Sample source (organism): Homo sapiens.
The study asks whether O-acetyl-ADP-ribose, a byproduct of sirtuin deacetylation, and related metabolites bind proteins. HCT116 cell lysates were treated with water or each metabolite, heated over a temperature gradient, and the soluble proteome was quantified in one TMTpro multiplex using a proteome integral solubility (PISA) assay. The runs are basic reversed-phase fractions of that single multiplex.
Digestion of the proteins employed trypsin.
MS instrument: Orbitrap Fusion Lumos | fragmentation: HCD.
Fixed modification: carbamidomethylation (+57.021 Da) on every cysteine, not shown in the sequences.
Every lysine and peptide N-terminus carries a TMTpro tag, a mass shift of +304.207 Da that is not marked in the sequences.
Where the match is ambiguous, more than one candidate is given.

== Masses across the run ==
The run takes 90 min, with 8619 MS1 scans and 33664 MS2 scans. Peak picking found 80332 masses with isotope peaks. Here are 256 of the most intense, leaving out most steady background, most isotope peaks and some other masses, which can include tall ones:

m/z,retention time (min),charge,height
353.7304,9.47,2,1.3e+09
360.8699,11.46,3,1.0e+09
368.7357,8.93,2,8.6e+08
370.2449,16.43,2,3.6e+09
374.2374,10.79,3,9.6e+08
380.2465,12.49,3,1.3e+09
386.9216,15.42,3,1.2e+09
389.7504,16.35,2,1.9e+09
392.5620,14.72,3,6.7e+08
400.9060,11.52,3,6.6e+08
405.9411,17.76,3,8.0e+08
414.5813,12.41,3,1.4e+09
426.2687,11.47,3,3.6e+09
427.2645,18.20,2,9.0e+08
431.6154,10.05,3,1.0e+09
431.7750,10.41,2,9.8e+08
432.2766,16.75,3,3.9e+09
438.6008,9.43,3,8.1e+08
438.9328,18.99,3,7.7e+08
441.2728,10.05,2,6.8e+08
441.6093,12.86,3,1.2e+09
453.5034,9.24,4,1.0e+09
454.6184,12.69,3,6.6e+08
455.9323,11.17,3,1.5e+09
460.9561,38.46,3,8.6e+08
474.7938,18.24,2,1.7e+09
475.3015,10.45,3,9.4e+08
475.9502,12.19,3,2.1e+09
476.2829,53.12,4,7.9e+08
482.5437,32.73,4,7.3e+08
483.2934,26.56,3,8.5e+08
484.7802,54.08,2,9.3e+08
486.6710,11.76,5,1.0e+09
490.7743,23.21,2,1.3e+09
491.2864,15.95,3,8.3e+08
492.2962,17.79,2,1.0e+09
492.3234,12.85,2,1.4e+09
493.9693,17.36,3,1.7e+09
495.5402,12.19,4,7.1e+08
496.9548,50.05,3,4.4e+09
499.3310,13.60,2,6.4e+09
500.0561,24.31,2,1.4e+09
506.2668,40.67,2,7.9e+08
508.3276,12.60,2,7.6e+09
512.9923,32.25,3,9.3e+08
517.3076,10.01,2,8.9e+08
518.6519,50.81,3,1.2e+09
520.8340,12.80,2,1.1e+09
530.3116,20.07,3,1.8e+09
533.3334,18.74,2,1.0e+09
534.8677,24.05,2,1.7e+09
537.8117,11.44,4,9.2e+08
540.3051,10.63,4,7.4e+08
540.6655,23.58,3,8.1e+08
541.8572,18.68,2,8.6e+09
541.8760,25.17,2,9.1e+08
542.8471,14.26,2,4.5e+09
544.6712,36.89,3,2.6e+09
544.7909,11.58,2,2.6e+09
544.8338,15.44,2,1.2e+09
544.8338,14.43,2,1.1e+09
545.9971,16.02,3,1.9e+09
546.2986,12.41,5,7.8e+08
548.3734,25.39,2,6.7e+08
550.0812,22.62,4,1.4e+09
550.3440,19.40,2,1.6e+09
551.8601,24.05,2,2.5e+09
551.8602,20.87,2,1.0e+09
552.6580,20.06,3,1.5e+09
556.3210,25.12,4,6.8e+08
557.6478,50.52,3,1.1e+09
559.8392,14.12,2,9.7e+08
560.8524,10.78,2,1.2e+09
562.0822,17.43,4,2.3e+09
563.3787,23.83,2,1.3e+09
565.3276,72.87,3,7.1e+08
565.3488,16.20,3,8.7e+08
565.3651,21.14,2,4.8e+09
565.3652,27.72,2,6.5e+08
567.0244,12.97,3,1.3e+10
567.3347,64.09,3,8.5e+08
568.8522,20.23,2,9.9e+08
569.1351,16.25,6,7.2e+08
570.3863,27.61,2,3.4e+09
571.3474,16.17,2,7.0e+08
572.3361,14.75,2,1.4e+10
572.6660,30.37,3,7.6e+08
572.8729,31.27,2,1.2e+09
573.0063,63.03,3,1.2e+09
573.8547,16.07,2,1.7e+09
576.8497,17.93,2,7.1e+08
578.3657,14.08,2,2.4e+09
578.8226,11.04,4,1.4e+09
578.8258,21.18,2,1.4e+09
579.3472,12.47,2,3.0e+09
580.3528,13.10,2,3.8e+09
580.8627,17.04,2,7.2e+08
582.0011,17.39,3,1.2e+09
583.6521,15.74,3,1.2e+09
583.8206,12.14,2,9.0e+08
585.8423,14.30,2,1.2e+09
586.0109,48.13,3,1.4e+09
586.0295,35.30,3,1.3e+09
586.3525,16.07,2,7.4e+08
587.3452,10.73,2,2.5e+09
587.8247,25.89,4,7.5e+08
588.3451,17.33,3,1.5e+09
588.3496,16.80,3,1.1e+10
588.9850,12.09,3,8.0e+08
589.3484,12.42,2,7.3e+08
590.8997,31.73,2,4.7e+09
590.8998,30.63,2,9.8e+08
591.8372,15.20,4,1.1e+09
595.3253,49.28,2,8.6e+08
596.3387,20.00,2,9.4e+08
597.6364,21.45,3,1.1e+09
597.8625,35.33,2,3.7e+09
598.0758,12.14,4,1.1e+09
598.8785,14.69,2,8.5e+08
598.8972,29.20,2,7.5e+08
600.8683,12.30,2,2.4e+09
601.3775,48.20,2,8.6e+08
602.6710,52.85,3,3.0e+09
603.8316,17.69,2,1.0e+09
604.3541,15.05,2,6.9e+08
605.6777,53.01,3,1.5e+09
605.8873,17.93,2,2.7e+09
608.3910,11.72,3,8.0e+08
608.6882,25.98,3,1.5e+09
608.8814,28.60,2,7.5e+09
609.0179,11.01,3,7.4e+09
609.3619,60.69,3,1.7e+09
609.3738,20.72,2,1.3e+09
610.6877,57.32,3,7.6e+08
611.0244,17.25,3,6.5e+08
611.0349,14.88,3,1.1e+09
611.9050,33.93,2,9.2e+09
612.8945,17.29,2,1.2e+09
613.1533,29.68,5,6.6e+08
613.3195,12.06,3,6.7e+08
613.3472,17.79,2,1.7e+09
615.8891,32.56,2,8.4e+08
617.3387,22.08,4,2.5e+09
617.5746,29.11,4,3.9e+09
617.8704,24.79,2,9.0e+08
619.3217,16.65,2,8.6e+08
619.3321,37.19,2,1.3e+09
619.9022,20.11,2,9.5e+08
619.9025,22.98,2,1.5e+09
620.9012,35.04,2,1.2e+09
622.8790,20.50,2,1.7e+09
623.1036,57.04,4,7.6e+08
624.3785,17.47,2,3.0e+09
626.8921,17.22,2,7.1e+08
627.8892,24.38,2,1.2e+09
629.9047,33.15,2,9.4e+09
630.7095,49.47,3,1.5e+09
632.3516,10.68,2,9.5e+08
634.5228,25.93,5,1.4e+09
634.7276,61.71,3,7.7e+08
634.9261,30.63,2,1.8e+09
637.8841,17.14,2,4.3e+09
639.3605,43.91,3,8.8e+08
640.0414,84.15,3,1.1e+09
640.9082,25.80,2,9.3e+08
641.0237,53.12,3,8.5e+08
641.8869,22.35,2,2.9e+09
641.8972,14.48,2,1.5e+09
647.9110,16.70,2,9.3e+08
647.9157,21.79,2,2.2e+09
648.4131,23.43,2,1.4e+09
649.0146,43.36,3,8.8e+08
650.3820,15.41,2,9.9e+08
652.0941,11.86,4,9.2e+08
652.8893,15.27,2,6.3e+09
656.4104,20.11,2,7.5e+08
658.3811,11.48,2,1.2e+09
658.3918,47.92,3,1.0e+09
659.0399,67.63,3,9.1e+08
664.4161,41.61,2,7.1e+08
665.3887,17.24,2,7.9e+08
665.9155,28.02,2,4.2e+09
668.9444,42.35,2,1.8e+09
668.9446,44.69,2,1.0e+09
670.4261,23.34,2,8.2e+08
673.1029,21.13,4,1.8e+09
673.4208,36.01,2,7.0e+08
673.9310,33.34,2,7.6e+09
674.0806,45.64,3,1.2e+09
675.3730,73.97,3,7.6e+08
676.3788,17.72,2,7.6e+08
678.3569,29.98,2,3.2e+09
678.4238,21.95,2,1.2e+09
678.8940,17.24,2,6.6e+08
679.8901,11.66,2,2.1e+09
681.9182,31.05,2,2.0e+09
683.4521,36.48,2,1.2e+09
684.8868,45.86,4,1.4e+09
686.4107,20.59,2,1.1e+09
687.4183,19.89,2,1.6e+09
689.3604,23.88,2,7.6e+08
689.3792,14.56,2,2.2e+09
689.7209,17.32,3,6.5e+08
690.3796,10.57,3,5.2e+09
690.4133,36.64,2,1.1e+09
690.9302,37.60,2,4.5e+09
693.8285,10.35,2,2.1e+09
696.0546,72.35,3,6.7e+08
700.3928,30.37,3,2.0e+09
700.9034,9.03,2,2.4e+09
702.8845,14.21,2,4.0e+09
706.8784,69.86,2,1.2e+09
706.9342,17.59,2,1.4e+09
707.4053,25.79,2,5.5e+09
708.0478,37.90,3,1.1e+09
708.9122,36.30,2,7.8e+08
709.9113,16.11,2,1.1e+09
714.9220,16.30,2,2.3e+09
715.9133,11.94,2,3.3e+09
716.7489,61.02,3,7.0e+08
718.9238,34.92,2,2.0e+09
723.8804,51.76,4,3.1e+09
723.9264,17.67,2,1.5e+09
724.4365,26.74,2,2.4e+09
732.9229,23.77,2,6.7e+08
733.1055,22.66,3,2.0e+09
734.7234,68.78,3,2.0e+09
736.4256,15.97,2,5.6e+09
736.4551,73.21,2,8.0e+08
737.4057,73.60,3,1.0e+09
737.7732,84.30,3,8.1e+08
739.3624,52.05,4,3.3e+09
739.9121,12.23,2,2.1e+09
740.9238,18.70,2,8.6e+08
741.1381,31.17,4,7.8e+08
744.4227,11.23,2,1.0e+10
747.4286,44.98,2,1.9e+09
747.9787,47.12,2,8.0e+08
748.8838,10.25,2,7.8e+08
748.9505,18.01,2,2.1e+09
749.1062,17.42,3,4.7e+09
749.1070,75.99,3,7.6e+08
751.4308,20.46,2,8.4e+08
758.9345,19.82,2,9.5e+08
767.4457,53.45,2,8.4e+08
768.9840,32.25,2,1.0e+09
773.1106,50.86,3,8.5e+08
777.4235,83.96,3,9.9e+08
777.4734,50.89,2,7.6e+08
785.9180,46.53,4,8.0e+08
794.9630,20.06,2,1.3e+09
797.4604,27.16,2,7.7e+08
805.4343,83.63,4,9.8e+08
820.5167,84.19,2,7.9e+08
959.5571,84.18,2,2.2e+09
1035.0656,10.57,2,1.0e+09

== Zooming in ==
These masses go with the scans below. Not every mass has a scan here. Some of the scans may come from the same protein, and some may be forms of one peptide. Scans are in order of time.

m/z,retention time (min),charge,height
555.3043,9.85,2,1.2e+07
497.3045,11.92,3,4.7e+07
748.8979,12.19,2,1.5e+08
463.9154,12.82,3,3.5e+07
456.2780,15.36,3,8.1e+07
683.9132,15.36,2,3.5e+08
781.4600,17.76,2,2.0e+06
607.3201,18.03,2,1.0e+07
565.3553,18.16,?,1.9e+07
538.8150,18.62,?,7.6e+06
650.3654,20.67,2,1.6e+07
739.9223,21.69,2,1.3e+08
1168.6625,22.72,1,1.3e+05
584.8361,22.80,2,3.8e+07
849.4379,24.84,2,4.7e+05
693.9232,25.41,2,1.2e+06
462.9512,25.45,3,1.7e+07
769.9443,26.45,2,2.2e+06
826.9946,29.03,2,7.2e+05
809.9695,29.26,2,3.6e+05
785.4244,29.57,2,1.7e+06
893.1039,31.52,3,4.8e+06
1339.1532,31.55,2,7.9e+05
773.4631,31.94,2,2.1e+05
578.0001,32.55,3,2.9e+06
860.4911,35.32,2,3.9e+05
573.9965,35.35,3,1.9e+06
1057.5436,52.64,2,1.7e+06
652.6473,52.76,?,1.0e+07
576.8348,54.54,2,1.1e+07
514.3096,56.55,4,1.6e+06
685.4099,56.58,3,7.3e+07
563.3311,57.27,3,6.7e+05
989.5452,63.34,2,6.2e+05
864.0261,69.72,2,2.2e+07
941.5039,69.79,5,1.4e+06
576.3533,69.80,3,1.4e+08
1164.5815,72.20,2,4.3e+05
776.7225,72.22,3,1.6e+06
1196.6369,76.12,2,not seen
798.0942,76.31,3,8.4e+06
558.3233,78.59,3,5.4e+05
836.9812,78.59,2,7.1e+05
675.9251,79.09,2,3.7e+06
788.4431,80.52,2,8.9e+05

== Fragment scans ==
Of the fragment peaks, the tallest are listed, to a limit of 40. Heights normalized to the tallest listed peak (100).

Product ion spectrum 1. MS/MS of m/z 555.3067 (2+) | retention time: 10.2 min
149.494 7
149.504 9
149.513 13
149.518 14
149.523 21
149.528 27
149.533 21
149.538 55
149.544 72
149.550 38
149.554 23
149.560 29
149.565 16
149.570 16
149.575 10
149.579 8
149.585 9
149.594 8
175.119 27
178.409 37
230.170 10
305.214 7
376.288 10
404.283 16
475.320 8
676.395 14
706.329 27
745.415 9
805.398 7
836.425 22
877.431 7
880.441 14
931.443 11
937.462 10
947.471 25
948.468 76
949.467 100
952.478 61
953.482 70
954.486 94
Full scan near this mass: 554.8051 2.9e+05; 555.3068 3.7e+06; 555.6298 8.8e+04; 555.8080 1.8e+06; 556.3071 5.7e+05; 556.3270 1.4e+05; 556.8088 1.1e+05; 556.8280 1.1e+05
Proposed sequence: VASGGCVR
ID confidence: 0.70
Competing matches: none of these (0.30)
Source protein: RNA polymerase II subunit A C-terminal domain phosphatase (CTDP1, Q9Y5B0), if the peptide is right
Labelled peaks: 175.119: y1 +R, 706.329: y7, 404.283: b1 +V, 475.320: b2 +A, 676.395: b5 +SGG, 836.425: b6 +C, 376.288: a1, 305.214: cleaved tag

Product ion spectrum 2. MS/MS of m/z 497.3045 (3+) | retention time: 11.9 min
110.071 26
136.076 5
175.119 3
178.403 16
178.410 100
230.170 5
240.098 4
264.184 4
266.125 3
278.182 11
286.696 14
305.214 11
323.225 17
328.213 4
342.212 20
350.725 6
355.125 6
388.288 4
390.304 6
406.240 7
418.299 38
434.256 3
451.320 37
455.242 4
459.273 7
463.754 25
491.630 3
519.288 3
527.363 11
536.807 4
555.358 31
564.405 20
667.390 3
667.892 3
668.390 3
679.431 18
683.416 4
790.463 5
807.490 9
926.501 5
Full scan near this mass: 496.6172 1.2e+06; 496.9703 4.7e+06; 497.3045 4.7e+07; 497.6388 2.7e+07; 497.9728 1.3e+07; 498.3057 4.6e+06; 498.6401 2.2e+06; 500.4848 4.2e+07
Proposed sequence: LHQQDIK
ID confidence: 0.99
Source protein: Microtubule-associated tumor suppressor 1 (MTUS1, Q9ULD2)
Labelled peaks: 451.320: y1 +K, 564.405: y2 +I, 679.431: y3 +D, 807.490: y4 +Q, 536.807: y6++ +HQ, 418.299: b1 +L, 555.358: b2 +H, 278.182: b2++, 683.416: b3 +Q, 342.212: b3++, 406.240: b4++ +Q, 926.501: b5 +D, 463.754: b5++, 790.463: y4-NH3, 459.273: y5-H2O++, 455.242: b5-NH3++, 390.304: a1, 527.363: a2, 491.630: prec-NH3+++, 266.125: internal HQ, 110.071: imm. H, 305.214: cleaved tag

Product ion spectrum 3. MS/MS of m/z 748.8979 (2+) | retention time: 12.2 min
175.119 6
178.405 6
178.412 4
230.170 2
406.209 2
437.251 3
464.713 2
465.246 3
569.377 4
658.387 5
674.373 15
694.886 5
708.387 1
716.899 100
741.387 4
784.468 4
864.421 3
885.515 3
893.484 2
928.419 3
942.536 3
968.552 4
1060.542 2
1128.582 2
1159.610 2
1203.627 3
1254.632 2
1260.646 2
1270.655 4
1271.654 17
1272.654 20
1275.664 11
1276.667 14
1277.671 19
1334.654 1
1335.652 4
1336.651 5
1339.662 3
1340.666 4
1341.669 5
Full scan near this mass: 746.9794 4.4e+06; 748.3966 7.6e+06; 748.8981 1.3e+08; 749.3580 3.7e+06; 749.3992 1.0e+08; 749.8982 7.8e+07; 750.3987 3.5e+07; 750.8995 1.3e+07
Proposed sequence: CM[+15.9949]TNTPVVVR
ID confidence: 0.90
Source protein: Pyrroline-5-carboxylate reductase 1, mitochondrial (PYCR1, P32322)
Labelled peaks: 175.119: y1 +R, 569.377: y5, 784.468: y7 +NT, 885.515: y8 +T, 465.246: b1 +C, 928.419: b5, 968.552: y9-CH4SO, 864.421: b5-CH4SO, 1060.542: b7-CH4SO, 1159.610: b8-CH4SO, 437.251: a1, 716.899: prec-CH4SO++

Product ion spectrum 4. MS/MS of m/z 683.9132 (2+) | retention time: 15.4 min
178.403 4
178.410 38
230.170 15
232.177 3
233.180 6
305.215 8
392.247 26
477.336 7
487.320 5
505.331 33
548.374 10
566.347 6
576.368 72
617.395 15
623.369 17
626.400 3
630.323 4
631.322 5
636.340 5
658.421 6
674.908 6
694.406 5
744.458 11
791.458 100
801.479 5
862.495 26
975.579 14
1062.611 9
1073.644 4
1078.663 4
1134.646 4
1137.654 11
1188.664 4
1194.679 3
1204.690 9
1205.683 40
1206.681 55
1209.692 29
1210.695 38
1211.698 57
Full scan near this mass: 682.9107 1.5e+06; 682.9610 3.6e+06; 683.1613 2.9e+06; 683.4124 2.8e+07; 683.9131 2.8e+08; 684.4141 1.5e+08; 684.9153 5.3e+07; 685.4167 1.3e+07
Proposed sequence: SLAPAGKD
ID confidence: 0.99
Source protein: Pyrroline-5-carboxylate reductase 1, mitochondrial (PYCR1, P32322)
Labelled peaks: 566.347: y2 +KD, 623.369: y3 +G, 694.406: y4 +A, 791.458: y5 +P, 862.495: y6 +A, 975.579: y7 +L, 392.247: b1 +S, 505.331: b2 +L, 576.368: b3 +A, 744.458: b5 +PA, 801.479: b6 +G, 617.395: b7++ +K, 487.320: b2-H2O, 477.336: a2, 548.374: a3, 674.908: prec-H2O++, 658.421: internal PAGK, 305.215: cleaved tag

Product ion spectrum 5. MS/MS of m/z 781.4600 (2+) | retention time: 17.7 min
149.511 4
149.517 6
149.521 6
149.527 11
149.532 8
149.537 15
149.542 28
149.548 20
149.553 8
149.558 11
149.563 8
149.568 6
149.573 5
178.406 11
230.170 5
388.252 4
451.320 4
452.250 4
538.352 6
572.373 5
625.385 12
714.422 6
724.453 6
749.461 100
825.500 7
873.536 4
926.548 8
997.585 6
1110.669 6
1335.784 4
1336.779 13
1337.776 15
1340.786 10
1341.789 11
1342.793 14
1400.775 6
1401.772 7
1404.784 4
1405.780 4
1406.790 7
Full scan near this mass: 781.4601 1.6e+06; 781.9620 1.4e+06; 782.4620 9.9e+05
Proposed sequence: M[+15.9949]LATTVSSK
ID confidence: 0.90
Source protein: Glucose 1,6-bisphosphate synthase (PGM2L1, Q6PCE3)
Labelled peaks: 451.320: y1 +K, 538.352: y2 +S, 625.385: y3 +S, 724.453: y4 +V, 825.500: y5 +T, 926.548: y6 +T, 997.585: y7 +A, 1110.669: y8 +L, 452.250: b1 +M[+15.9949], 572.373: b3-CH4SO, 873.536: b6-CH4SO, 749.461: prec-CH4SO++

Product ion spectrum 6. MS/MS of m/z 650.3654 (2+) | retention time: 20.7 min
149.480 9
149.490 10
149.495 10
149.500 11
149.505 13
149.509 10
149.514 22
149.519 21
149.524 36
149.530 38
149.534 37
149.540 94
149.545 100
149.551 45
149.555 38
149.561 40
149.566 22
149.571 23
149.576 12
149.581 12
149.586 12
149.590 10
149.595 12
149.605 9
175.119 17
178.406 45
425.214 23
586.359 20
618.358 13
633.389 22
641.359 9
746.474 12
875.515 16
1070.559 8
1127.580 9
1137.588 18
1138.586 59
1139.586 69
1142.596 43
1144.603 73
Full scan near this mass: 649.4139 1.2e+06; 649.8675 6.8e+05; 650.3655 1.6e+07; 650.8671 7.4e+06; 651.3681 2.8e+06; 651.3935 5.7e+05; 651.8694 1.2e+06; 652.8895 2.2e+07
Proposed sequence: SQLLESYR
ID confidence: 0.50
Competing matches: none of these (0.50)
Source protein: 26S proteasome non-ATPase regulatory subunit 6 (PSMD6, Q15008), if the peptide is right
Labelled peaks: 175.119: y1 +R, 425.214: y3 +SY, 633.389: b3 +SQL, 746.474: b4 +L, 875.515: b5 +E, 641.359: prec-H2O++

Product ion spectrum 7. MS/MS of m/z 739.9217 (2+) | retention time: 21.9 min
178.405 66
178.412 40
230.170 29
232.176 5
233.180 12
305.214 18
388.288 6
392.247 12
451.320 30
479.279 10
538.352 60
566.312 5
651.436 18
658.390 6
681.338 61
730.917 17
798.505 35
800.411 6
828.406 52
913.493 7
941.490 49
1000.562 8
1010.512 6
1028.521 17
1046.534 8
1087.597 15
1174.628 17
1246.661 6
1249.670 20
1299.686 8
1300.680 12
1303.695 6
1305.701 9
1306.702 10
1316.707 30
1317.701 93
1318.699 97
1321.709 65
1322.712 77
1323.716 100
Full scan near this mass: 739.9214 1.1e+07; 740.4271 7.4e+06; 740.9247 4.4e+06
Proposed sequence: SSSDFISK
ID confidence: 0.99
Source protein: Microtubule-associated tumor suppressor 1 (MTUS1, Q9ULD2)
Labelled peaks: 451.320: y1 +K, 538.352: y2 +S, 651.436: y3 +I, 798.505: y4 +F, 1000.562: y6 +SD, 1087.597: y7 +S, 392.247: b1 +S, 479.279: b2 +S, 566.312: b3 +S, 681.338: b4 +D, 828.406: b5 +F, 941.490: b6 +I, 1028.521: b7 +S, 1010.512: b7-H2O, 800.411: a5, 913.493: a6, 730.917: prec-H2O++, 305.214: cleaved tag

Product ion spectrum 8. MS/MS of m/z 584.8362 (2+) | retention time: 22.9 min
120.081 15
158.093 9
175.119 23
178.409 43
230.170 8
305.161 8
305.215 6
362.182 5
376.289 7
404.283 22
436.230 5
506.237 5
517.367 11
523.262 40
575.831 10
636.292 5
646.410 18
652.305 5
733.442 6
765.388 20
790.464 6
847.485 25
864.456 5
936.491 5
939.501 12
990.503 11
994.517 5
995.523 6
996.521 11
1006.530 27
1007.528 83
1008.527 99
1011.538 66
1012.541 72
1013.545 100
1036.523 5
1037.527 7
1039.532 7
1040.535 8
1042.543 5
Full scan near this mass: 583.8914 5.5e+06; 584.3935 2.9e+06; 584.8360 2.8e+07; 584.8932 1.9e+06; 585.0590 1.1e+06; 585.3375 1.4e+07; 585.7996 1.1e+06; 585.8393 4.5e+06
Proposed sequence: VLESGGFR
ID confidence: 0.99
Source protein: Pyrroline-5-carboxylate reductase 1, mitochondrial (PYCR1, P32322)
Labelled peaks: 175.119: y1 +R, 436.230: y4 +GGF, 523.262: y5 +S, 652.305: y6 +E, 765.388: y7 +L, 404.283: b1 +V, 517.367: b2 +L, 646.410: b3 +E, 733.442: b4 +S, 790.464: b5 +G, 847.485: b6 +G, 158.093: y1-NH3, 305.161: y2-NH3, 362.182: y3-NH3, 506.237: y5-NH3, 376.289: a1, 575.831: prec-H2O++, 120.081: imm. F, 305.215: cleaved tag

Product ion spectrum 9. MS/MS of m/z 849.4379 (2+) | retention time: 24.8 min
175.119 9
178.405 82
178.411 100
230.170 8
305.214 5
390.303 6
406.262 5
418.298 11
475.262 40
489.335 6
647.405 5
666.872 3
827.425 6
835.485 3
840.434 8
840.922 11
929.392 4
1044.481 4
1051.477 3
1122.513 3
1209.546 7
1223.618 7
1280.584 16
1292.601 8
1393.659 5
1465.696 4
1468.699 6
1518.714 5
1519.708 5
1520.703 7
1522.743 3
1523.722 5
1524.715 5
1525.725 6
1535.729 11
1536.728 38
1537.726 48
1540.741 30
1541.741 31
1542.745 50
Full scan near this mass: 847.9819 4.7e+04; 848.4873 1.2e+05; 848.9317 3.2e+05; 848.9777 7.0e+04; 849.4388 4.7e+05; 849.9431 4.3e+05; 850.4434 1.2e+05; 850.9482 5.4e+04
Proposed sequence: LASASTWSDGGSVR
ID confidence: 0.90
Source protein: Trinucleotide repeat-containing gene 6B protein (TNRC6B, Q9UPQ9)
Labelled peaks: 175.119: y1 +R, 475.262: y5, 1051.477: y10, 1122.513: y11 +A, 1209.546: y12 +S, 1280.584: y13 +A, 418.298: b1 +L, 489.335: b2 +A, 647.405: b4 +SA, 835.485: b6 +ST, 1223.618: b9 +WSD, 390.303: a1, 840.434: prec-H2O++, 840.922: prec-NH3++, 305.214: cleaved tag

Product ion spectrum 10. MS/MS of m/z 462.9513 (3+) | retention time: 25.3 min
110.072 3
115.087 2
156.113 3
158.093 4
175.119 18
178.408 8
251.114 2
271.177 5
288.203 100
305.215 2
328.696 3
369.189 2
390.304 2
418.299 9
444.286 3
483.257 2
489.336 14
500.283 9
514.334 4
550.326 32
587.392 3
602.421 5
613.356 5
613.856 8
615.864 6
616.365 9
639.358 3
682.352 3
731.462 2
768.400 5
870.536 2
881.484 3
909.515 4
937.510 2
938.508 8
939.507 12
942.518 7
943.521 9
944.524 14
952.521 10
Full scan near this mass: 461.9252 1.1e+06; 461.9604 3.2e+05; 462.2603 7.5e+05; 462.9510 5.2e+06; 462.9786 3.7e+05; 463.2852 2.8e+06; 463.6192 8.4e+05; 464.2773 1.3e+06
Proposed sequence: IALERPDLR
ID confidence: 0.99
Source protein: 26S proteasome non-ATPase regulatory subunit 6 (PSMD6, Q15008)
Labelled peaks: 175.119: y1 +R, 288.203: y2 +L, 500.283: y4 +PD, 328.696: y5++ +R, 418.299: b1 +I, 489.336: b2 +A, 602.421: b3 +L, 731.462: b4 +E, 444.286: b5++ +R, 550.326: b7++ +PD, 158.093: y1-NH3, 271.177: y2-NH3, 483.257: y4-NH3, 639.358: y5-NH3, 768.400: y6-NH3, 881.484: y7-NH3, 952.521: y8-NH3, 870.536: b5-NH3, 390.304: a1, 369.189: internal RPD, 305.215: cleaved tag

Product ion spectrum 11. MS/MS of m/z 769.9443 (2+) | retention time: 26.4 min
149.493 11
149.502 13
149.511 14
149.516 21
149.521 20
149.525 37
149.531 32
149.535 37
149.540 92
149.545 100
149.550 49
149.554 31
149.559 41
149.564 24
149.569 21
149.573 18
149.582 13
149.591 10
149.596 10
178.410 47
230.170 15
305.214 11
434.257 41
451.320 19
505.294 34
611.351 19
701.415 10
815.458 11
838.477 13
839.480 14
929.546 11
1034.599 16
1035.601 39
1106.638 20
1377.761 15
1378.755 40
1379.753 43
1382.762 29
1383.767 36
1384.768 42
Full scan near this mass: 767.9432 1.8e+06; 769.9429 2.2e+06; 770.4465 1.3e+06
Proposed sequence: EAPVNLCK
ID confidence: 0.90
Source protein: Microtubule-associated tumor suppressor 1 (MTUS1, Q9ULD2)
Labelled peaks: 451.320: y1 +K, 611.351: y2 +C, 838.477: y4 +NL, 1034.599: y6 +PV, 434.257: b1 +E, 505.294: b2 +A, 701.415: b4 +PV, 815.458: b5 +N, 305.214: cleaved tag, 839.480: y4 isotope

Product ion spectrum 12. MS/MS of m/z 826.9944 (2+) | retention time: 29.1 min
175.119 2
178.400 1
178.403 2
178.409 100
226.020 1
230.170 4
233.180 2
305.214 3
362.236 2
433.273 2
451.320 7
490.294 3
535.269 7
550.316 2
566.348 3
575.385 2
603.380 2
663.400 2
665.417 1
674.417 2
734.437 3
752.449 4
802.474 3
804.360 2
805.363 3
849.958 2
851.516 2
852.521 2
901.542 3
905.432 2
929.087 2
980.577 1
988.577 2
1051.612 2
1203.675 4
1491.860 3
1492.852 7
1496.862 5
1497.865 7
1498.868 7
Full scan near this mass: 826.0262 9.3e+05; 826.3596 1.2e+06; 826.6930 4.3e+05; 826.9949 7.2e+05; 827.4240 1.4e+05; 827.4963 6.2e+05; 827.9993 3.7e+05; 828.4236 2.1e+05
Proposed sequence: GAGIAQVSVDK
ID confidence: 0.99
Source protein: Trifunctional enzyme subunit alpha, mitochondrial (HADHA, P40939)
Labelled peaks: 451.320: y1 +K, 566.348: y2 +D, 665.417: y3 +V, 752.449: y4 +S, 851.516: y5 +V, 362.236: b1 +G, 433.273: b2 +A, 490.294: b3 +G, 603.380: b4 +I, 674.417: b5 +A, 802.474: b6 +Q, 901.542: b7 +V, 988.577: b8 +S, 734.437: y4-H2O, 575.385: a4, 305.214: cleaved tag

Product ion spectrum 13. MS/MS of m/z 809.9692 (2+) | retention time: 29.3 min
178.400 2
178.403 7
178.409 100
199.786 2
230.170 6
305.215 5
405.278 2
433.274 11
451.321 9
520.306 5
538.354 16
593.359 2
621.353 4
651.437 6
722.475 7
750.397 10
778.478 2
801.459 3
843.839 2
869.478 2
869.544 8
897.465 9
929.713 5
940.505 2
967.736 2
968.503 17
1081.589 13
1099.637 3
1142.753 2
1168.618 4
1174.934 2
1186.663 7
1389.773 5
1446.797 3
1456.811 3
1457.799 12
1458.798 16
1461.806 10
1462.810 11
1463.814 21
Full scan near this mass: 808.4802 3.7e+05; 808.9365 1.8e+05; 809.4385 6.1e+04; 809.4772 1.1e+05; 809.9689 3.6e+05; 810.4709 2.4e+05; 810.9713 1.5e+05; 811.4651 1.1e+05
Proposed sequence: QSTEFAISK
ID confidence: 0.99
Source protein: Myotubularin-related protein 10 (MTMR10, Q9NXD2)
Labelled peaks: 451.321: y1 +K, 538.354: y2 +S, 651.437: y3 +I, 722.475: y4 +A, 869.544: y5 +F, 1099.637: y7 +TE, 1186.663: y8 +S, 433.274: b1 +Q, 520.306: b2 +S, 621.353: b3 +T, 750.397: b4 +E, 897.465: b5 +F, 968.503: b6 +A, 1081.589: b7 +I, 1168.618: b8 +S, 405.278: a1, 593.359: a3, 940.505: a6, 801.459: prec-NH3++, 305.215: cleaved tag

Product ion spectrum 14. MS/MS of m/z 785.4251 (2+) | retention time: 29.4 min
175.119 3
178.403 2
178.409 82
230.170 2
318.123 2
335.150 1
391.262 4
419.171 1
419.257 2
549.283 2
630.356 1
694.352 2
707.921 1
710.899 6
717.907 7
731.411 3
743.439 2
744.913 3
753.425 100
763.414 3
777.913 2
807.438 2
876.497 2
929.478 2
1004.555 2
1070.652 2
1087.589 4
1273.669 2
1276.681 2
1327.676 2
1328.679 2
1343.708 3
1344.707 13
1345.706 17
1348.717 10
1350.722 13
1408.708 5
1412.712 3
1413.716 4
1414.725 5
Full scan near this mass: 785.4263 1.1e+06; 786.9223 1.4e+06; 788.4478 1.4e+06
Proposed sequence: NM[+15.9949]QITILTCR
ID confidence: 0.90
Source protein: Proteasome assembly chaperone 1 (PSMG1, O95456)
Labelled peaks: 175.119: y1 +R, 335.150: y2 +C, 549.283: y4 +LT, 763.414: y6 +TI, 876.497: y7 +I, 1004.555: y8 +Q, 419.257: b1 +N, 694.352: b3 +M[+15.9949]Q, 807.438: b4 +I, 318.123: y2-NH3, 419.171: y3-NH3, 1087.589: y9-CH4SO, 630.356: b3-CH4SO, 743.439: b4-CH4SO, 1070.652: b7-CH4SO, 391.262: a1, 753.425: prec-CH4SO++

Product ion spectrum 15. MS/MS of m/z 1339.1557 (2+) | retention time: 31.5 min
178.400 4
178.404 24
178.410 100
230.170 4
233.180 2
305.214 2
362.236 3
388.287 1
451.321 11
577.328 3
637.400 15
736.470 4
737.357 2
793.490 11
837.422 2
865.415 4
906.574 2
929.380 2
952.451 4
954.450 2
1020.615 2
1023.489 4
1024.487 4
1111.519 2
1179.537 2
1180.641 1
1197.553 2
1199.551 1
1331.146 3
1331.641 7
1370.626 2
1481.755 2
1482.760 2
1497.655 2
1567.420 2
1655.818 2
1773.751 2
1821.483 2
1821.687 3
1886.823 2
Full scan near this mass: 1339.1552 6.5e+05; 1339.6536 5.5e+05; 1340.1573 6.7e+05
Proposed sequence: GSQCQSASSGNECNLGVWK
ID confidence: 0.99
Source protein: Trinucleotide repeat-containing gene 6B protein (TNRC6B, Q9UPQ9)
Labelled peaks: 451.321: y1 +K, 637.400: y2 +W, 736.470: y3 +V, 793.490: y4 +G, 906.574: y5 +L, 1020.615: y6 +N, 1180.641: y7 +C, 362.236: b1 +G, 577.328: b3 +SQ, 737.357: b4 +C, 865.415: b5 +Q, 952.451: b6 +S, 1023.489: b7 +A, 1197.553: b9 +SS, 1497.655: b12 +GNE, 1179.537: b9-H2O, 837.422: a5, 305.214: cleaved tag, 1024.487: b7 isotope

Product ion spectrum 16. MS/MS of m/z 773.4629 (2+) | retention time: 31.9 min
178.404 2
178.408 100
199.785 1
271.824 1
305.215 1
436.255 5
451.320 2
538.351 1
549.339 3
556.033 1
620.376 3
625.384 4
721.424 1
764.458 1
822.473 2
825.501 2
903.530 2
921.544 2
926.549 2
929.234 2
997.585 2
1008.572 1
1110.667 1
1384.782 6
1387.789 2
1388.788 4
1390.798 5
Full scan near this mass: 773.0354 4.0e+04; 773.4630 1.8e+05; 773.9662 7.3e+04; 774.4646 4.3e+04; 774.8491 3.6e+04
Relative to scan 5, this peptide measures about 15.99 Da lighter. The peaks in common include scan 5's y1, y2, y3, y5, y6, y7 and y8. Shifted by that mass: that scan's b1 to 436.255.
Proposed sequence: MLATTVSSK
ID confidence: 0.99
Source protein: Glucose 1,6-bisphosphate synthase (PGM2L1, Q6PCE3)
Labelled peaks: 451.320: y1 +K, 538.351: y2 +S, 625.384: y3 +S, 825.501: y5 +TV, 926.549: y6 +T, 997.585: y7 +A, 1110.667: y8 +L, 436.255: b1 +M, 549.339: b2 +L, 620.376: b3 +A, 721.424: b4 +T, 822.473: b5 +T, 921.544: b6 +V, 1008.572: b7 +S, 903.530: b6-H2O, 764.458: prec-H2O++, 305.215: cleaved tag

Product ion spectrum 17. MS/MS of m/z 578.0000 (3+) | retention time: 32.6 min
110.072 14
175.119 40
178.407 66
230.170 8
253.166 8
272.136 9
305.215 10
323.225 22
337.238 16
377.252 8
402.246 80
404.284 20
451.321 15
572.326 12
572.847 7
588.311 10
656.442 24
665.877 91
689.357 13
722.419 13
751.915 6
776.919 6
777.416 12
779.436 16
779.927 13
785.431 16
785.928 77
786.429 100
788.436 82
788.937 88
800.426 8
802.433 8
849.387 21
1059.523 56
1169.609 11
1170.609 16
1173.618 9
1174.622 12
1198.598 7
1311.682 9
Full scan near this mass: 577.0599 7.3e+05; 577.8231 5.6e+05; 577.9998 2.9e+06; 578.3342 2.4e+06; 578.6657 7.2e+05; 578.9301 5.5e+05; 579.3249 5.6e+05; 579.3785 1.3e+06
Proposed sequence: VLRPLCTADLNR
ID confidence: 0.99
Source protein: Glucosamine 6-phosphate N-acetyltransferase (GNPNAT1, Q96EK6)
Labelled peaks: 175.119: y1 +R, 402.246: y3 +LN, 588.311: y5 +AD, 689.357: y6 +T, 849.387: y7 +C, 1059.523: y9 +PL, 404.284: b1 +V, 337.238: b3++ +LR, 572.847: b7++, 665.877: b9++ +AD, 722.419: b10++ +L, 779.436: b11++ +N, 272.136: y2-NH3, 1198.598: y10-NH3, 1311.682: y11-NH3, 656.442: b3-NH3, 377.252: b4-NH3++, 572.326: prec-NH3+++, 305.215: cleaved tag

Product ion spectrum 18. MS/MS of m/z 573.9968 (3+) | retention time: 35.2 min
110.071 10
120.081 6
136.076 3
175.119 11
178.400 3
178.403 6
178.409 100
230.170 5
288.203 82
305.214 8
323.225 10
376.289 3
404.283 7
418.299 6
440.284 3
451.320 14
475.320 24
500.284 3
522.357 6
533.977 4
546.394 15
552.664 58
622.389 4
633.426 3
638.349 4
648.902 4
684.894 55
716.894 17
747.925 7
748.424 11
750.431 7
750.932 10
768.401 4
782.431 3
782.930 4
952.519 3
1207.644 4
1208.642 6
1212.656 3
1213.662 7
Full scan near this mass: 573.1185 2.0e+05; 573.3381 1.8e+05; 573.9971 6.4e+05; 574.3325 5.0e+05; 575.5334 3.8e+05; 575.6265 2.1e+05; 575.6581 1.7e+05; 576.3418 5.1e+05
Relative to scan 10, the neutral mass is about 333.14 Da heavier. The peaks in common include scan 10's y1, y2 and y4. Moved by the same mass, divided by the ion's charge: scan 10's b7++ to 716.894 (b10++ here).
Proposed sequence: VSM[+15.9949]IALERPDLR
ID confidence: 0.80
Competing matches: none of these (0.20)
Source protein: 26S proteasome non-ATPase regulatory subunit 6 (PSMD6, Q15008), if the peptide is right
Labelled peaks: 175.119: y1 +R, 288.203: y2 +L, 500.284: y4 +PD, 404.283: b1 +V, 638.349: b3 +SM[+15.9949], 716.894: b10++, 768.401: y6-NH3, 952.519: y8-NH3, 376.289: a1, 552.664: prec-CH4SO+++, 305.214: cleaved tag

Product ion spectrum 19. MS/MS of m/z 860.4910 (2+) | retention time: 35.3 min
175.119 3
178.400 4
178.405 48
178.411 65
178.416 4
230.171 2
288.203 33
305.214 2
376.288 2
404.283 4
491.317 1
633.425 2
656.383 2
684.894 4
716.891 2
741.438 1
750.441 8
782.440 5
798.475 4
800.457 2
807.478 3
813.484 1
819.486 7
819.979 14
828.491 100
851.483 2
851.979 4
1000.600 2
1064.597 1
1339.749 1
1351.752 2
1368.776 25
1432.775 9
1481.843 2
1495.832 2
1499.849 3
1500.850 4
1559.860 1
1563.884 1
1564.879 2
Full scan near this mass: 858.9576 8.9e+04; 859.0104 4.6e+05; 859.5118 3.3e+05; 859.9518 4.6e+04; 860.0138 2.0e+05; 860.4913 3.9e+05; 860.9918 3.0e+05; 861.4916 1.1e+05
Against scan 10, this peptide measures about 333.14 Da heavier. Recurring here: scan 10's y1 and y2. Moved by the same mass, divided by the ion's charge: scan 10's b4 to 1064.597 (b7 here), b7++ to 716.891 (b10++ here).
Proposed sequence: VSM[+15.9949]IALERPDLR
ID confidence: 0.70
Competing matches: none of these (0.30)
Source protein: 26S proteasome non-ATPase regulatory subunit 6 (PSMD6, Q15008), if the peptide is right
Labelled peaks: 175.119: y1 +R, 288.203: y2 +L, 656.383: y5 +RPD, 404.283: b1 +V, 491.317: b2 +S, 1064.597: b7, 1432.775: b10 +RPD, 716.891: b10++, 1000.600: b7-CH4SO, 1368.776: b10-CH4SO, 376.288: a1, 828.491: prec-CH4SO++, 851.483: prec-H2O++, 851.979: prec-NH3++, 305.214: cleaved tag

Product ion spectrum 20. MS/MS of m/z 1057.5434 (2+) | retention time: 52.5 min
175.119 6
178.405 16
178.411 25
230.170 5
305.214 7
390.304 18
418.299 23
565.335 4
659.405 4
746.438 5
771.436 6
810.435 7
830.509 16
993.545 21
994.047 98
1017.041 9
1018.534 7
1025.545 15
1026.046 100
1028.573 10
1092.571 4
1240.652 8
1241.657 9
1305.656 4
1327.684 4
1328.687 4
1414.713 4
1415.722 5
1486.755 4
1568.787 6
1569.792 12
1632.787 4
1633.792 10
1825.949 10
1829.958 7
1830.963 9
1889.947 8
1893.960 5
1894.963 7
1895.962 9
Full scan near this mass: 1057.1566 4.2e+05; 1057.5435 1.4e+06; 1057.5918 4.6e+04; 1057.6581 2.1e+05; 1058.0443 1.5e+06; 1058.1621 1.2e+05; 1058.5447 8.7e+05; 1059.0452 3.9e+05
Proposed sequence: IM[+15.9949]ASSPDM[+15.9949]DLATVSALR
ID confidence: 0.90
Source protein: Pyrroline-5-carboxylate reductase 1, mitochondrial (PYCR1, P32322)
Labelled peaks: 175.119: y1 +R, 830.509: y8, 1092.571: y10 +M[+15.9949]D, 418.299: b1 +I, 565.335: b2 +M[+15.9949], 810.435: b5 +ASS, 1028.573: y10-CH4SO, 1240.652: y12-CH4SO, 1327.684: y13-CH4SO, 1414.713: y14-CH4SO, 1632.787: y16-CH4SO, 659.405: b4-CH4SO, 746.438: b5-CH4SO, 390.304: a1, 1025.545: prec-CH4SO++, 305.214: cleaved tag, 1241.657: y12-CH4SO isotope, 1328.687: y13-CH4SO isotope, 1415.722: y14-CH4SO isotope

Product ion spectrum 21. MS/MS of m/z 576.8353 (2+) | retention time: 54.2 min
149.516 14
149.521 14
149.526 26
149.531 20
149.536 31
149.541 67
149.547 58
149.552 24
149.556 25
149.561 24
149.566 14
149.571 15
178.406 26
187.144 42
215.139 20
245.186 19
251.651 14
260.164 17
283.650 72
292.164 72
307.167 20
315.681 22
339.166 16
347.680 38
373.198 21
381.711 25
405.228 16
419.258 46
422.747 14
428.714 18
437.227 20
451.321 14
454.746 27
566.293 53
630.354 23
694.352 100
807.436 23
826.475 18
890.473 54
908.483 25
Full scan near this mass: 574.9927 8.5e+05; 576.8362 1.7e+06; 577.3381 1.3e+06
Against scan 14, this peptide measures about 417.18 Da lighter. The peaks in common include scan 14's b1, b3 and b4.
Proposed sequence: NM[+15.9949]QITIL
ID confidence: 0.99
Source protein: Proteasome assembly chaperone 1 (PSMG1, O95456)
Labelled peaks: 245.186: y2 +IL, 419.258: b1 +N, 566.293: b2 +M[+15.9949], 694.352: b3 +Q, 807.436: b4 +I, 908.483: b5 +T, 630.354: b3-CH4SO, 890.473: b5-H2O

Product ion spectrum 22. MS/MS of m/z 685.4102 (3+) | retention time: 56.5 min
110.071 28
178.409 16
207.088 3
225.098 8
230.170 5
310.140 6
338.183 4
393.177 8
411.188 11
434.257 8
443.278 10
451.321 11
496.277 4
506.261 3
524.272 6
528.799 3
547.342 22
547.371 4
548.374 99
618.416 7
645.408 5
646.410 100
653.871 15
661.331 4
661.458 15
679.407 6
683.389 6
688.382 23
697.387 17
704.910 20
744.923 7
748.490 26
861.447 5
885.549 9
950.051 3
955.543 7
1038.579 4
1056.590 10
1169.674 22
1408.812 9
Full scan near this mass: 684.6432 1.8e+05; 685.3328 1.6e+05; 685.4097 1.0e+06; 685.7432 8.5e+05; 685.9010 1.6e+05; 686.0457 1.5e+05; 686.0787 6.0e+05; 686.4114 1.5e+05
Proposed sequence: ELVPPDTLHSLPK
ID confidence: 0.99
Source protein: Rho guanine nucleotide exchange factor 1 (ARHGEF1, Q92888)
Labelled peaks: 451.321: y1 +K, 548.374: y2 +P, 661.458: y3 +L, 748.490: y4 +S, 885.549: y5 +H, 443.278: y5++, 1408.812: y10, 704.910: y10++, 434.257: b1 +E, 547.342: b2 +L, 646.410: b3 +V, 955.543: b6 +PPD, 1056.590: b7 +T, 1169.674: b8 +L, 653.871: b9++ +H, 697.387: b10++ +S, 1038.579: b7-H2O, 688.382: b10-H2O++, 744.923: b11-H2O++, 618.416: a3, 679.407: prec-H2O+++, 207.088: internal HS-H2O, 225.098: internal HS, 310.140: internal PPD, 338.183: internal LHS, 411.188: internal PPDT, 524.272: internal PPDTL, 661.331: internal PPDTLH, 110.071: imm. H

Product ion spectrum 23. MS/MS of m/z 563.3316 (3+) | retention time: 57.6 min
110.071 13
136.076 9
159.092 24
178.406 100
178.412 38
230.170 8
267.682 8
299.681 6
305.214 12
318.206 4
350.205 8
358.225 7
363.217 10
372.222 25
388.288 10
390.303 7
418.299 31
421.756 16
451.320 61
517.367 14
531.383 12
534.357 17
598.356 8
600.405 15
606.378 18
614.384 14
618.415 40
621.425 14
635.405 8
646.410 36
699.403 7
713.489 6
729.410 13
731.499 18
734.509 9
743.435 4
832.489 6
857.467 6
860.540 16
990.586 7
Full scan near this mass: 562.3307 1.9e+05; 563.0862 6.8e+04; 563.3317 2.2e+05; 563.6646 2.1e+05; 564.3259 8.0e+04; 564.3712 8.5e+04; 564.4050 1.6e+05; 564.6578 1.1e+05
Proposed sequence: LLSLEETM[+15.9949]K
ID confidence: 0.99
Source protein: Rho guanine nucleotide exchange factor 1 (ARHGEF1, Q92888)
Labelled peaks: 451.320: y1 +K, 598.356: y2 +M[+15.9949], 299.681: y2++, 699.403: y3 +T, 350.205: y3++, 418.299: b1 +L, 531.383: b2 +L, 618.415: b3 +S, 731.499: b4 +L, 860.540: b5 +E, 534.357: y2-CH4SO, 267.682: y2-CH4SO++, 635.405: y3-CH4SO, 318.206: y3-CH4SO++, 600.405: b3-H2O, 713.489: b4-H2O, 390.303: a1, 305.214: cleaved tag

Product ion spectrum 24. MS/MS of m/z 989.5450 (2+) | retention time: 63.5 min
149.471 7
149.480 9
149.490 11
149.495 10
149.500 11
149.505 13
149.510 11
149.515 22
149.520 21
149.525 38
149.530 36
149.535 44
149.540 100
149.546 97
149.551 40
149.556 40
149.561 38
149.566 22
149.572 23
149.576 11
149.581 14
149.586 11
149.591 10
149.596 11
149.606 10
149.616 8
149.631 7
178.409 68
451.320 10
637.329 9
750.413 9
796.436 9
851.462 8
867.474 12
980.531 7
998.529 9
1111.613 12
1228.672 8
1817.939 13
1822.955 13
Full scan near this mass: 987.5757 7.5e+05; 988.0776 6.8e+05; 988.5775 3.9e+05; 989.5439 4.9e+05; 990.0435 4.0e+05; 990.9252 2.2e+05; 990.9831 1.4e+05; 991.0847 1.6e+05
Proposed sequence: CTALTFIASEEK
ID confidence: 0.90
Source protein: tRNA (guanine-N(7)-)-methyltransferase non-catalytic subunit WDR4 (WDR4, P57081)
Labelled peaks: 451.320: y1 +K, 796.436: y4 +SEE, 867.474: y5 +A, 1228.672: y8 +TFI, 637.329: b3 +CTA, 750.413: b4 +L, 851.462: b5 +T, 998.529: b6 +F, 1111.613: b7 +I, 980.531: prec-H2O++

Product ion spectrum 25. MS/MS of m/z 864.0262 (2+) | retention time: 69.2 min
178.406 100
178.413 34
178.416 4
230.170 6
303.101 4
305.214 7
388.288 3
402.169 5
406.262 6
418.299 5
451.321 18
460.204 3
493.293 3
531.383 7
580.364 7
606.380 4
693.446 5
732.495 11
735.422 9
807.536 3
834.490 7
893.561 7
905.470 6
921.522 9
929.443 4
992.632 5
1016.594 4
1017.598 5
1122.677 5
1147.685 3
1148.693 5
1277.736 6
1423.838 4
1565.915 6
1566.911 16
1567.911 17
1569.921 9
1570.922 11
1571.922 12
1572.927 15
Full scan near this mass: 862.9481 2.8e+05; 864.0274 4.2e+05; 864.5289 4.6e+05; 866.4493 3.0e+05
Proposed sequence: TSLEVSLLEK
ID confidence: 0.99
Source protein: Proteasome assembly chaperone 1 (PSMG1, O95456)
Labelled peaks: 451.321: y1 +K, 580.364: y2 +E, 693.446: y3 +L, 893.561: y5 +SL, 992.632: y6 +V, 406.262: b1 +T, 493.293: b2 +S, 606.380: b3 +L, 735.422: b4 +E, 834.490: b5 +V, 921.522: b6 +S, 1147.685: b8 +LL, 1016.594: b7-H2O, 305.214: cleaved tag, 1017.598: b7-H2O isotope

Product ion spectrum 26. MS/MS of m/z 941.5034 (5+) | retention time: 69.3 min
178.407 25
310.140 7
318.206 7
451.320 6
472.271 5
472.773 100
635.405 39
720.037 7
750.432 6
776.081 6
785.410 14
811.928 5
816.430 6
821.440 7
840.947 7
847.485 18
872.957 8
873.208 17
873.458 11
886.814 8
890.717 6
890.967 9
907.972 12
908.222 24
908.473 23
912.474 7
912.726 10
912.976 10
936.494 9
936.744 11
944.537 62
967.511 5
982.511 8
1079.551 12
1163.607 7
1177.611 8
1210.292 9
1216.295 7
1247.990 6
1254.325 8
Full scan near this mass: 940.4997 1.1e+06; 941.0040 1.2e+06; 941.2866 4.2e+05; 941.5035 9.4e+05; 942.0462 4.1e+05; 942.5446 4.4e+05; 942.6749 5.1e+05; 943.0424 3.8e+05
Proposed sequence: no peptide assigned

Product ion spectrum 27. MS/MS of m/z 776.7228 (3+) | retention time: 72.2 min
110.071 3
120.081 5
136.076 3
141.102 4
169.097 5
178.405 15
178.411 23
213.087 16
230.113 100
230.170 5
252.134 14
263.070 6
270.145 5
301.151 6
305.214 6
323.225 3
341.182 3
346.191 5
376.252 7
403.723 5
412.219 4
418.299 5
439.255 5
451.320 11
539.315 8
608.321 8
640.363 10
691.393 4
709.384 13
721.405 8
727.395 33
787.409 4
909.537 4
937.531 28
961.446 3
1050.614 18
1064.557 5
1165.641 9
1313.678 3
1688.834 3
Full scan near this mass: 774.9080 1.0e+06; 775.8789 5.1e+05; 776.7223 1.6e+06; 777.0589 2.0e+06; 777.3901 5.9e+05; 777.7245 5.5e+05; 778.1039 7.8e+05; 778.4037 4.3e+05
Proposed sequence: AYTSPLIDM[+15.9949]FNNPATAAPN
ID confidence: 0.98
Source protein: BAR/IMD domain-containing adapter protein 2-like 1 (BAIAP2L1, Q9UHR4)
Labelled peaks: 230.113: y2 +PN, 301.151: y3 +A, 376.252: b1 +A, 539.315: b2 +Y, 640.363: b3 +T, 727.395: b4 +S, 937.531: b6 +PL, 1050.614: b7 +I, 1165.641: b8 +D, 213.087: y2-NH3, 709.384: b4-H2O, 909.537: a6, 141.102: internal PA-CO, 169.097: internal PA, 252.134: internal PAT-H2O, 263.070: internal DM[+15.9949], 270.145: internal PAT, 341.182: internal PATA, 412.219: internal PATAA, 439.255: internal PLID, 120.081: imm. F, 136.076: imm. Y, 305.214: cleaved tag

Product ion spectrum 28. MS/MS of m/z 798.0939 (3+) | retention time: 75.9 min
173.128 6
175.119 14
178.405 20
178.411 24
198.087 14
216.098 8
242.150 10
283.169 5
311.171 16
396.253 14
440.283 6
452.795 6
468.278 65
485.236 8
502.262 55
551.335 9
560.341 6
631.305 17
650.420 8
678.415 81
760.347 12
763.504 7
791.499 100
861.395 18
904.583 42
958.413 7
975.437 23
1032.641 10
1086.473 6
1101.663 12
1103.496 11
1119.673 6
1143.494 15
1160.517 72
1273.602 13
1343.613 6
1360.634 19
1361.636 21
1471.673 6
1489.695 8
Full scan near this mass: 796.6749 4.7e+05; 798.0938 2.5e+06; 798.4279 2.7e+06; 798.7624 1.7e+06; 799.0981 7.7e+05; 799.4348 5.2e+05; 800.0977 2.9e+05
Proposed sequence: YPLLLQSIGQNTEEPTER
ID confidence: 0.99
Source protein: Rho guanine nucleotide exchange factor 1 (ARHGEF1, Q92888)
Labelled peaks: 175.119: y1 +R, 502.262: y4 +PTE, 631.305: y5 +E, 760.347: y6 +E, 861.395: y7 +T, 975.437: y8 +N, 1103.496: y9 +Q, 1160.517: y10 +G, 1273.602: y11 +I, 1360.634: y12 +S, 468.278: b1 +Y, 678.415: b3 +PL, 791.499: b4 +L, 904.583: b5 +L, 1032.641: b6 +Q, 1119.673: b7 +S, 485.236: y4-NH3, 958.413: y8-NH3, 1086.473: y9-NH3, 1143.494: y10-NH3, 1343.613: y12-NH3, 1471.673: y13-NH3, 1101.663: b7-H2O, 440.283: a1, 650.420: a3, 763.504: a4, 198.087: internal QS-H2O, 216.098: internal QS, 242.150: internal LQ, 1361.636: y12 isotope

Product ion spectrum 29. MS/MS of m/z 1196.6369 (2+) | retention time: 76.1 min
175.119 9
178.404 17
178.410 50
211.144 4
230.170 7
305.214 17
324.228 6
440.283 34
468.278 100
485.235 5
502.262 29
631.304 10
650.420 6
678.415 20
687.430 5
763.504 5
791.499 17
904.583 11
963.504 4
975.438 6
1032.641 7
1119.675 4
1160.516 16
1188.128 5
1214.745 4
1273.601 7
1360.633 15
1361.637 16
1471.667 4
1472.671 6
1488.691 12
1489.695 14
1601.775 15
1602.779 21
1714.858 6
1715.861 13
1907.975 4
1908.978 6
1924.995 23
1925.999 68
Same neutral mass as scan 28, at another charge and at about the same time. Recurring here: that scan's b7, y1, y4, y5, y8, y10, y11 and y12.
Proposed sequence: YPLLLQSIGQNTEEPTER
ID confidence: 0.99
Source protein: Rho guanine nucleotide exchange factor 1 (ARHGEF1, Q92888)
Labelled peaks: 175.119: y1 +R, 502.262: y4 +PTE, 631.304: y5 +E, 975.438: y8 +NTE, 1160.516: y10 +GQ, 1273.601: y11 +I, 1360.633: y12 +S, 1488.691: y13 +Q, 1601.775: y14 +L, 1714.858: y15 +L, 1924.995: y17 +PL, 468.278: b1 +Y, 678.415: b3 +PL, 791.499: b4 +L, 904.583: b5 +L, 1032.641: b6 +Q, 1119.675: b7 +S, 485.235: y4-NH3, 1471.667: y13-NH3, 1907.975: y17-NH3, 1214.745: b8-H2O, 440.283: a1, 650.420: a3, 763.504: a4, 1188.128: prec-NH3++, 211.144: internal PL, 324.228: internal PLL, 305.214: cleaved tag, 1361.637: y12 isotope, 1472.671: y13-NH3 isotope, 1489.695: y13 isotope, 1602.779: y14 isotope, 1908.978: y17-NH3 isotope

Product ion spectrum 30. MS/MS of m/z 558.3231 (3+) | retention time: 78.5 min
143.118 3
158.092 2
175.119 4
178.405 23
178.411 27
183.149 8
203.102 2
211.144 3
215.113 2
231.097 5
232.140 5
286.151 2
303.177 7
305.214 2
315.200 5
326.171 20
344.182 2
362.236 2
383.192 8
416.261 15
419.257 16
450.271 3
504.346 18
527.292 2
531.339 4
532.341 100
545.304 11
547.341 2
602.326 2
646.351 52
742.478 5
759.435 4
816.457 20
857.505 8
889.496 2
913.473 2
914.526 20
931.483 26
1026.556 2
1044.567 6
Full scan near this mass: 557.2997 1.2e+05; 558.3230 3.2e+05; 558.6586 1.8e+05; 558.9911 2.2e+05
Proposed sequence: GGLPLDGITELAGR
ID confidence: 0.99
Source protein: DNA repair protein XRCC3 (XRCC3, O43542)
Labelled peaks: 175.119: y1 +R, 232.140: y2 +G, 303.177: y3 +A, 416.261: y4 +L, 545.304: y5 +E, 646.351: y6 +T, 759.435: y7 +I, 816.457: y8 +G, 931.483: y9 +D, 1044.567: y10 +L, 362.236: b1 +G, 419.257: b2 +G, 532.341: b3 +L, 742.478: b5 +PL, 857.505: b6 +D, 914.526: b7 +G, 158.092: y1-NH3, 215.113: y2-NH3, 286.151: y3-NH3, 527.292: y5-H2O, 913.473: y9-H2O, 1026.556: y10-H2O, 504.346: a3, 183.149: internal LP-CO, 203.102: internal TE-CO, 211.144: internal LP, 231.097: internal TE, 326.171: internal PLD, 344.182: internal ITE, 383.192: internal PLDG, 305.214: cleaved tag

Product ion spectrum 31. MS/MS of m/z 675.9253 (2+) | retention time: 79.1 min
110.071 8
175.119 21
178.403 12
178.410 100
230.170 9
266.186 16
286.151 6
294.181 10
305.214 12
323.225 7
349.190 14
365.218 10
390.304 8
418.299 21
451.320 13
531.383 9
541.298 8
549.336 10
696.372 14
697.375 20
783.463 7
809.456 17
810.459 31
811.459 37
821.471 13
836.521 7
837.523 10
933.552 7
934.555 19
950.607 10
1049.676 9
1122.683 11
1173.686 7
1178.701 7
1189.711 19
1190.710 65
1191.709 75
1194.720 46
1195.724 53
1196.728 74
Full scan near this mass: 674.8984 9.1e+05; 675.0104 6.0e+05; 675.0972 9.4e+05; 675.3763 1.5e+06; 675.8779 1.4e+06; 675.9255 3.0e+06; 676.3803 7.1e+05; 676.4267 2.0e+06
Proposed sequence: LIFGTLVQR
ID confidence: 0.90
Source protein: Sorting nexin-19 (SNX19, Q92543)
Labelled peaks: 175.119: y1 +R, 933.552: y8, 418.299: b1 +L, 531.383: b2 +I, 836.521: b5 +FGT, 286.151: y2-NH3, 390.304: a1, 305.214: cleaved tag

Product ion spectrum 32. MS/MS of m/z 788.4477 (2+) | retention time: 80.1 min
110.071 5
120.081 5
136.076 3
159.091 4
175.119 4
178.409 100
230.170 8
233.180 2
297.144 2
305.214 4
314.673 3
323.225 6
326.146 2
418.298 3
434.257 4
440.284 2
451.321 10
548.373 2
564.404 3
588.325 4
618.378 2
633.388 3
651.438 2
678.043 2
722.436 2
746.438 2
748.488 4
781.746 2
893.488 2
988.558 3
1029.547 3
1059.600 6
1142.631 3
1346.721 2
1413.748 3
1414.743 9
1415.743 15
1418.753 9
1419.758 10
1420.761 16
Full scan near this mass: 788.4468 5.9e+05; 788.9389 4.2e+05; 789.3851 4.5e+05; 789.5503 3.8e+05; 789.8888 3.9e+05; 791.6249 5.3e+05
Proposed sequence: ELAQLEAWVGR
ID confidence: 0.85
Competing matches: none of these (0.15)
Source protein: Rho guanine nucleotide exchange factor 1 (ARHGEF1, Q92888)
Labelled peaks: 175.119: y1 +R, 588.325: y5, 1029.547: y9, 1142.631: y10 +L, 434.257: b1 +E, 618.378: b3 +LA, 746.438: b4 +Q, 988.558: b6 +LE, 1059.600: b7 +A, 159.091: imm. W, 305.214: cleaved tag

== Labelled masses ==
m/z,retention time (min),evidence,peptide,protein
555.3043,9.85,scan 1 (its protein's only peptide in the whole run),VASGGCVR (uncertain),"CTDP1, if the peptide is right (rests on one peptide)"
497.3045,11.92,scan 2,LHQQDIK,MTUS1
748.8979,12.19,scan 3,CM[+15.9949]TNTPVVVR,PYCR1
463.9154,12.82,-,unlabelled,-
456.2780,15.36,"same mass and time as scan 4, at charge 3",SLAPAGKD,PYCR1
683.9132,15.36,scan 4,SLAPAGKD,PYCR1
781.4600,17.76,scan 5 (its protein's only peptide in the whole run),M[+15.9949]LATTVSSK,PGM2L1 (rests on one peptide)
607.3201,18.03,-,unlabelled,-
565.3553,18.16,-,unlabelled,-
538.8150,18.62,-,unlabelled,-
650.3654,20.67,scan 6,SQLLESYR (uncertain),"PSMD6, if the peptide is right"
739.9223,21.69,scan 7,SSSDFISK,MTUS1
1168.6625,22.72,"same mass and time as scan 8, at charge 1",VLESGGFR,PYCR1
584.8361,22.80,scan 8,VLESGGFR,PYCR1
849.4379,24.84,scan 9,LASASTWSDGGSVR,TNRC6B
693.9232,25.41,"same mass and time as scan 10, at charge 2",IALERPDLR,PSMD6
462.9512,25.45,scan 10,IALERPDLR,PSMD6
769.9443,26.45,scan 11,EAPVNLCK,MTUS1
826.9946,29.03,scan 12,GAGIAQVSVDK,HADHA
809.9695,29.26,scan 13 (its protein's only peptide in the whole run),QSTEFAISK,MTMR10 (rests on one peptide)
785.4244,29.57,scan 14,NM[+15.9949]QITILTCR,PSMG1
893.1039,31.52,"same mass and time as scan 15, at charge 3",GSQCQSASSGNECNLGVWK,TNRC6B
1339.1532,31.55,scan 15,GSQCQSASSGNECNLGVWK,TNRC6B
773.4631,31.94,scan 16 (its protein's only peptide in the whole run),MLATTVSSK,PGM2L1 (rests on one peptide)
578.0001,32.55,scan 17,VLRPLCTADLNR,GNPNAT1
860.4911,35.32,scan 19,VSM[+15.9949]IALERPDLR (uncertain),"PSMD6, if the peptide is right"
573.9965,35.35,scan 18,VSM[+15.9949]IALERPDLR (uncertain),"PSMD6, if the peptide is right"
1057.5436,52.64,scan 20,IM[+15.9949]ASSPDM[+15.9949]DLATVSALR,PYCR1
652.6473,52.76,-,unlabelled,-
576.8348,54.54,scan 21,NM[+15.9949]QITIL,PSMG1
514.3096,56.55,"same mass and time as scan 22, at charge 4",ELVPPDTLHSLPK,ARHGEF1
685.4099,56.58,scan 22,ELVPPDTLHSLPK,ARHGEF1
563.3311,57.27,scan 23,LLSLEETM[+15.9949]K,ARHGEF1
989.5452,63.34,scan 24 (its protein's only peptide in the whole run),CTALTFIASEEK,WDR4 (rests on one peptide)
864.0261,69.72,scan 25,TSLEVSLLEK,PSMG1
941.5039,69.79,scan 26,unlabelled,-
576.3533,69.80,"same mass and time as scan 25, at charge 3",TSLEVSLLEK,PSMG1
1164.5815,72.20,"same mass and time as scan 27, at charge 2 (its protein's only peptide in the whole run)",AYTSPLIDM[+15.9949]FNNPATAAPN,BAIAP2L1 (rests on one peptide)
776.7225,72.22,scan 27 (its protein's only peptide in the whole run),AYTSPLIDM[+15.9949]FNNPATAAPN,BAIAP2L1 (rests on one peptide)
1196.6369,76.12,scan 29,YPLLLQSIGQNTEEPTER,ARHGEF1
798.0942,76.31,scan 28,YPLLLQSIGQNTEEPTER,ARHGEF1
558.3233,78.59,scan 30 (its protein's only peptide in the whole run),GGLPLDGITELAGR,XRCC3 (rests on one peptide)
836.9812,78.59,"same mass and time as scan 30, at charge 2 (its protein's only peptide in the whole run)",GGLPLDGITELAGR,XRCC3 (rests on one peptide)
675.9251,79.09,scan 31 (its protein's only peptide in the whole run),LIFGTLVQR,SNX19 (rests on one peptide)
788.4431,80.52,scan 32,ELAQLEAWVGR,ARHGEF1

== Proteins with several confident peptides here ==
- Scans 2, 7 and 11: 3 peptides of Microtubule-associated tumor suppressor 1 (MTUS1, Q9ULD2). These scans cover residues 85-92, 469-476 and 1154-1160 of its 1270 residues.
- Scans 3, 4, 8 and 20: 4 peptides of Pyrroline-5-carboxylate reductase 1, mitochondrial (PYCR1, P32322). These scans cover residues 30-46, 120-129, 244-251 and 312-319 of its 319 residues.
- Scans 9 and 15: 2 peptides of Trinucleotide repeat-containing gene 6B protein (TNRC6B, Q9UPQ9). These scans cover residues 242-260 and 1632-1645 of its 1833 residues.
- Scans 14, 21 and 25: 3 peptides of Proteasome assembly chaperone 1 (PSMG1, O95456). These scans cover residues 56-65 and 161-170 of its 288 residues.
- Scans 22, 23, 28, 29 and 32: 4 peptides of Rho guanine nucleotide exchange factor 1 (ARHGEF1, Q92888). These scans cover residues 171-181, 400-412, 568-585 and 874-882 of its 912 residues.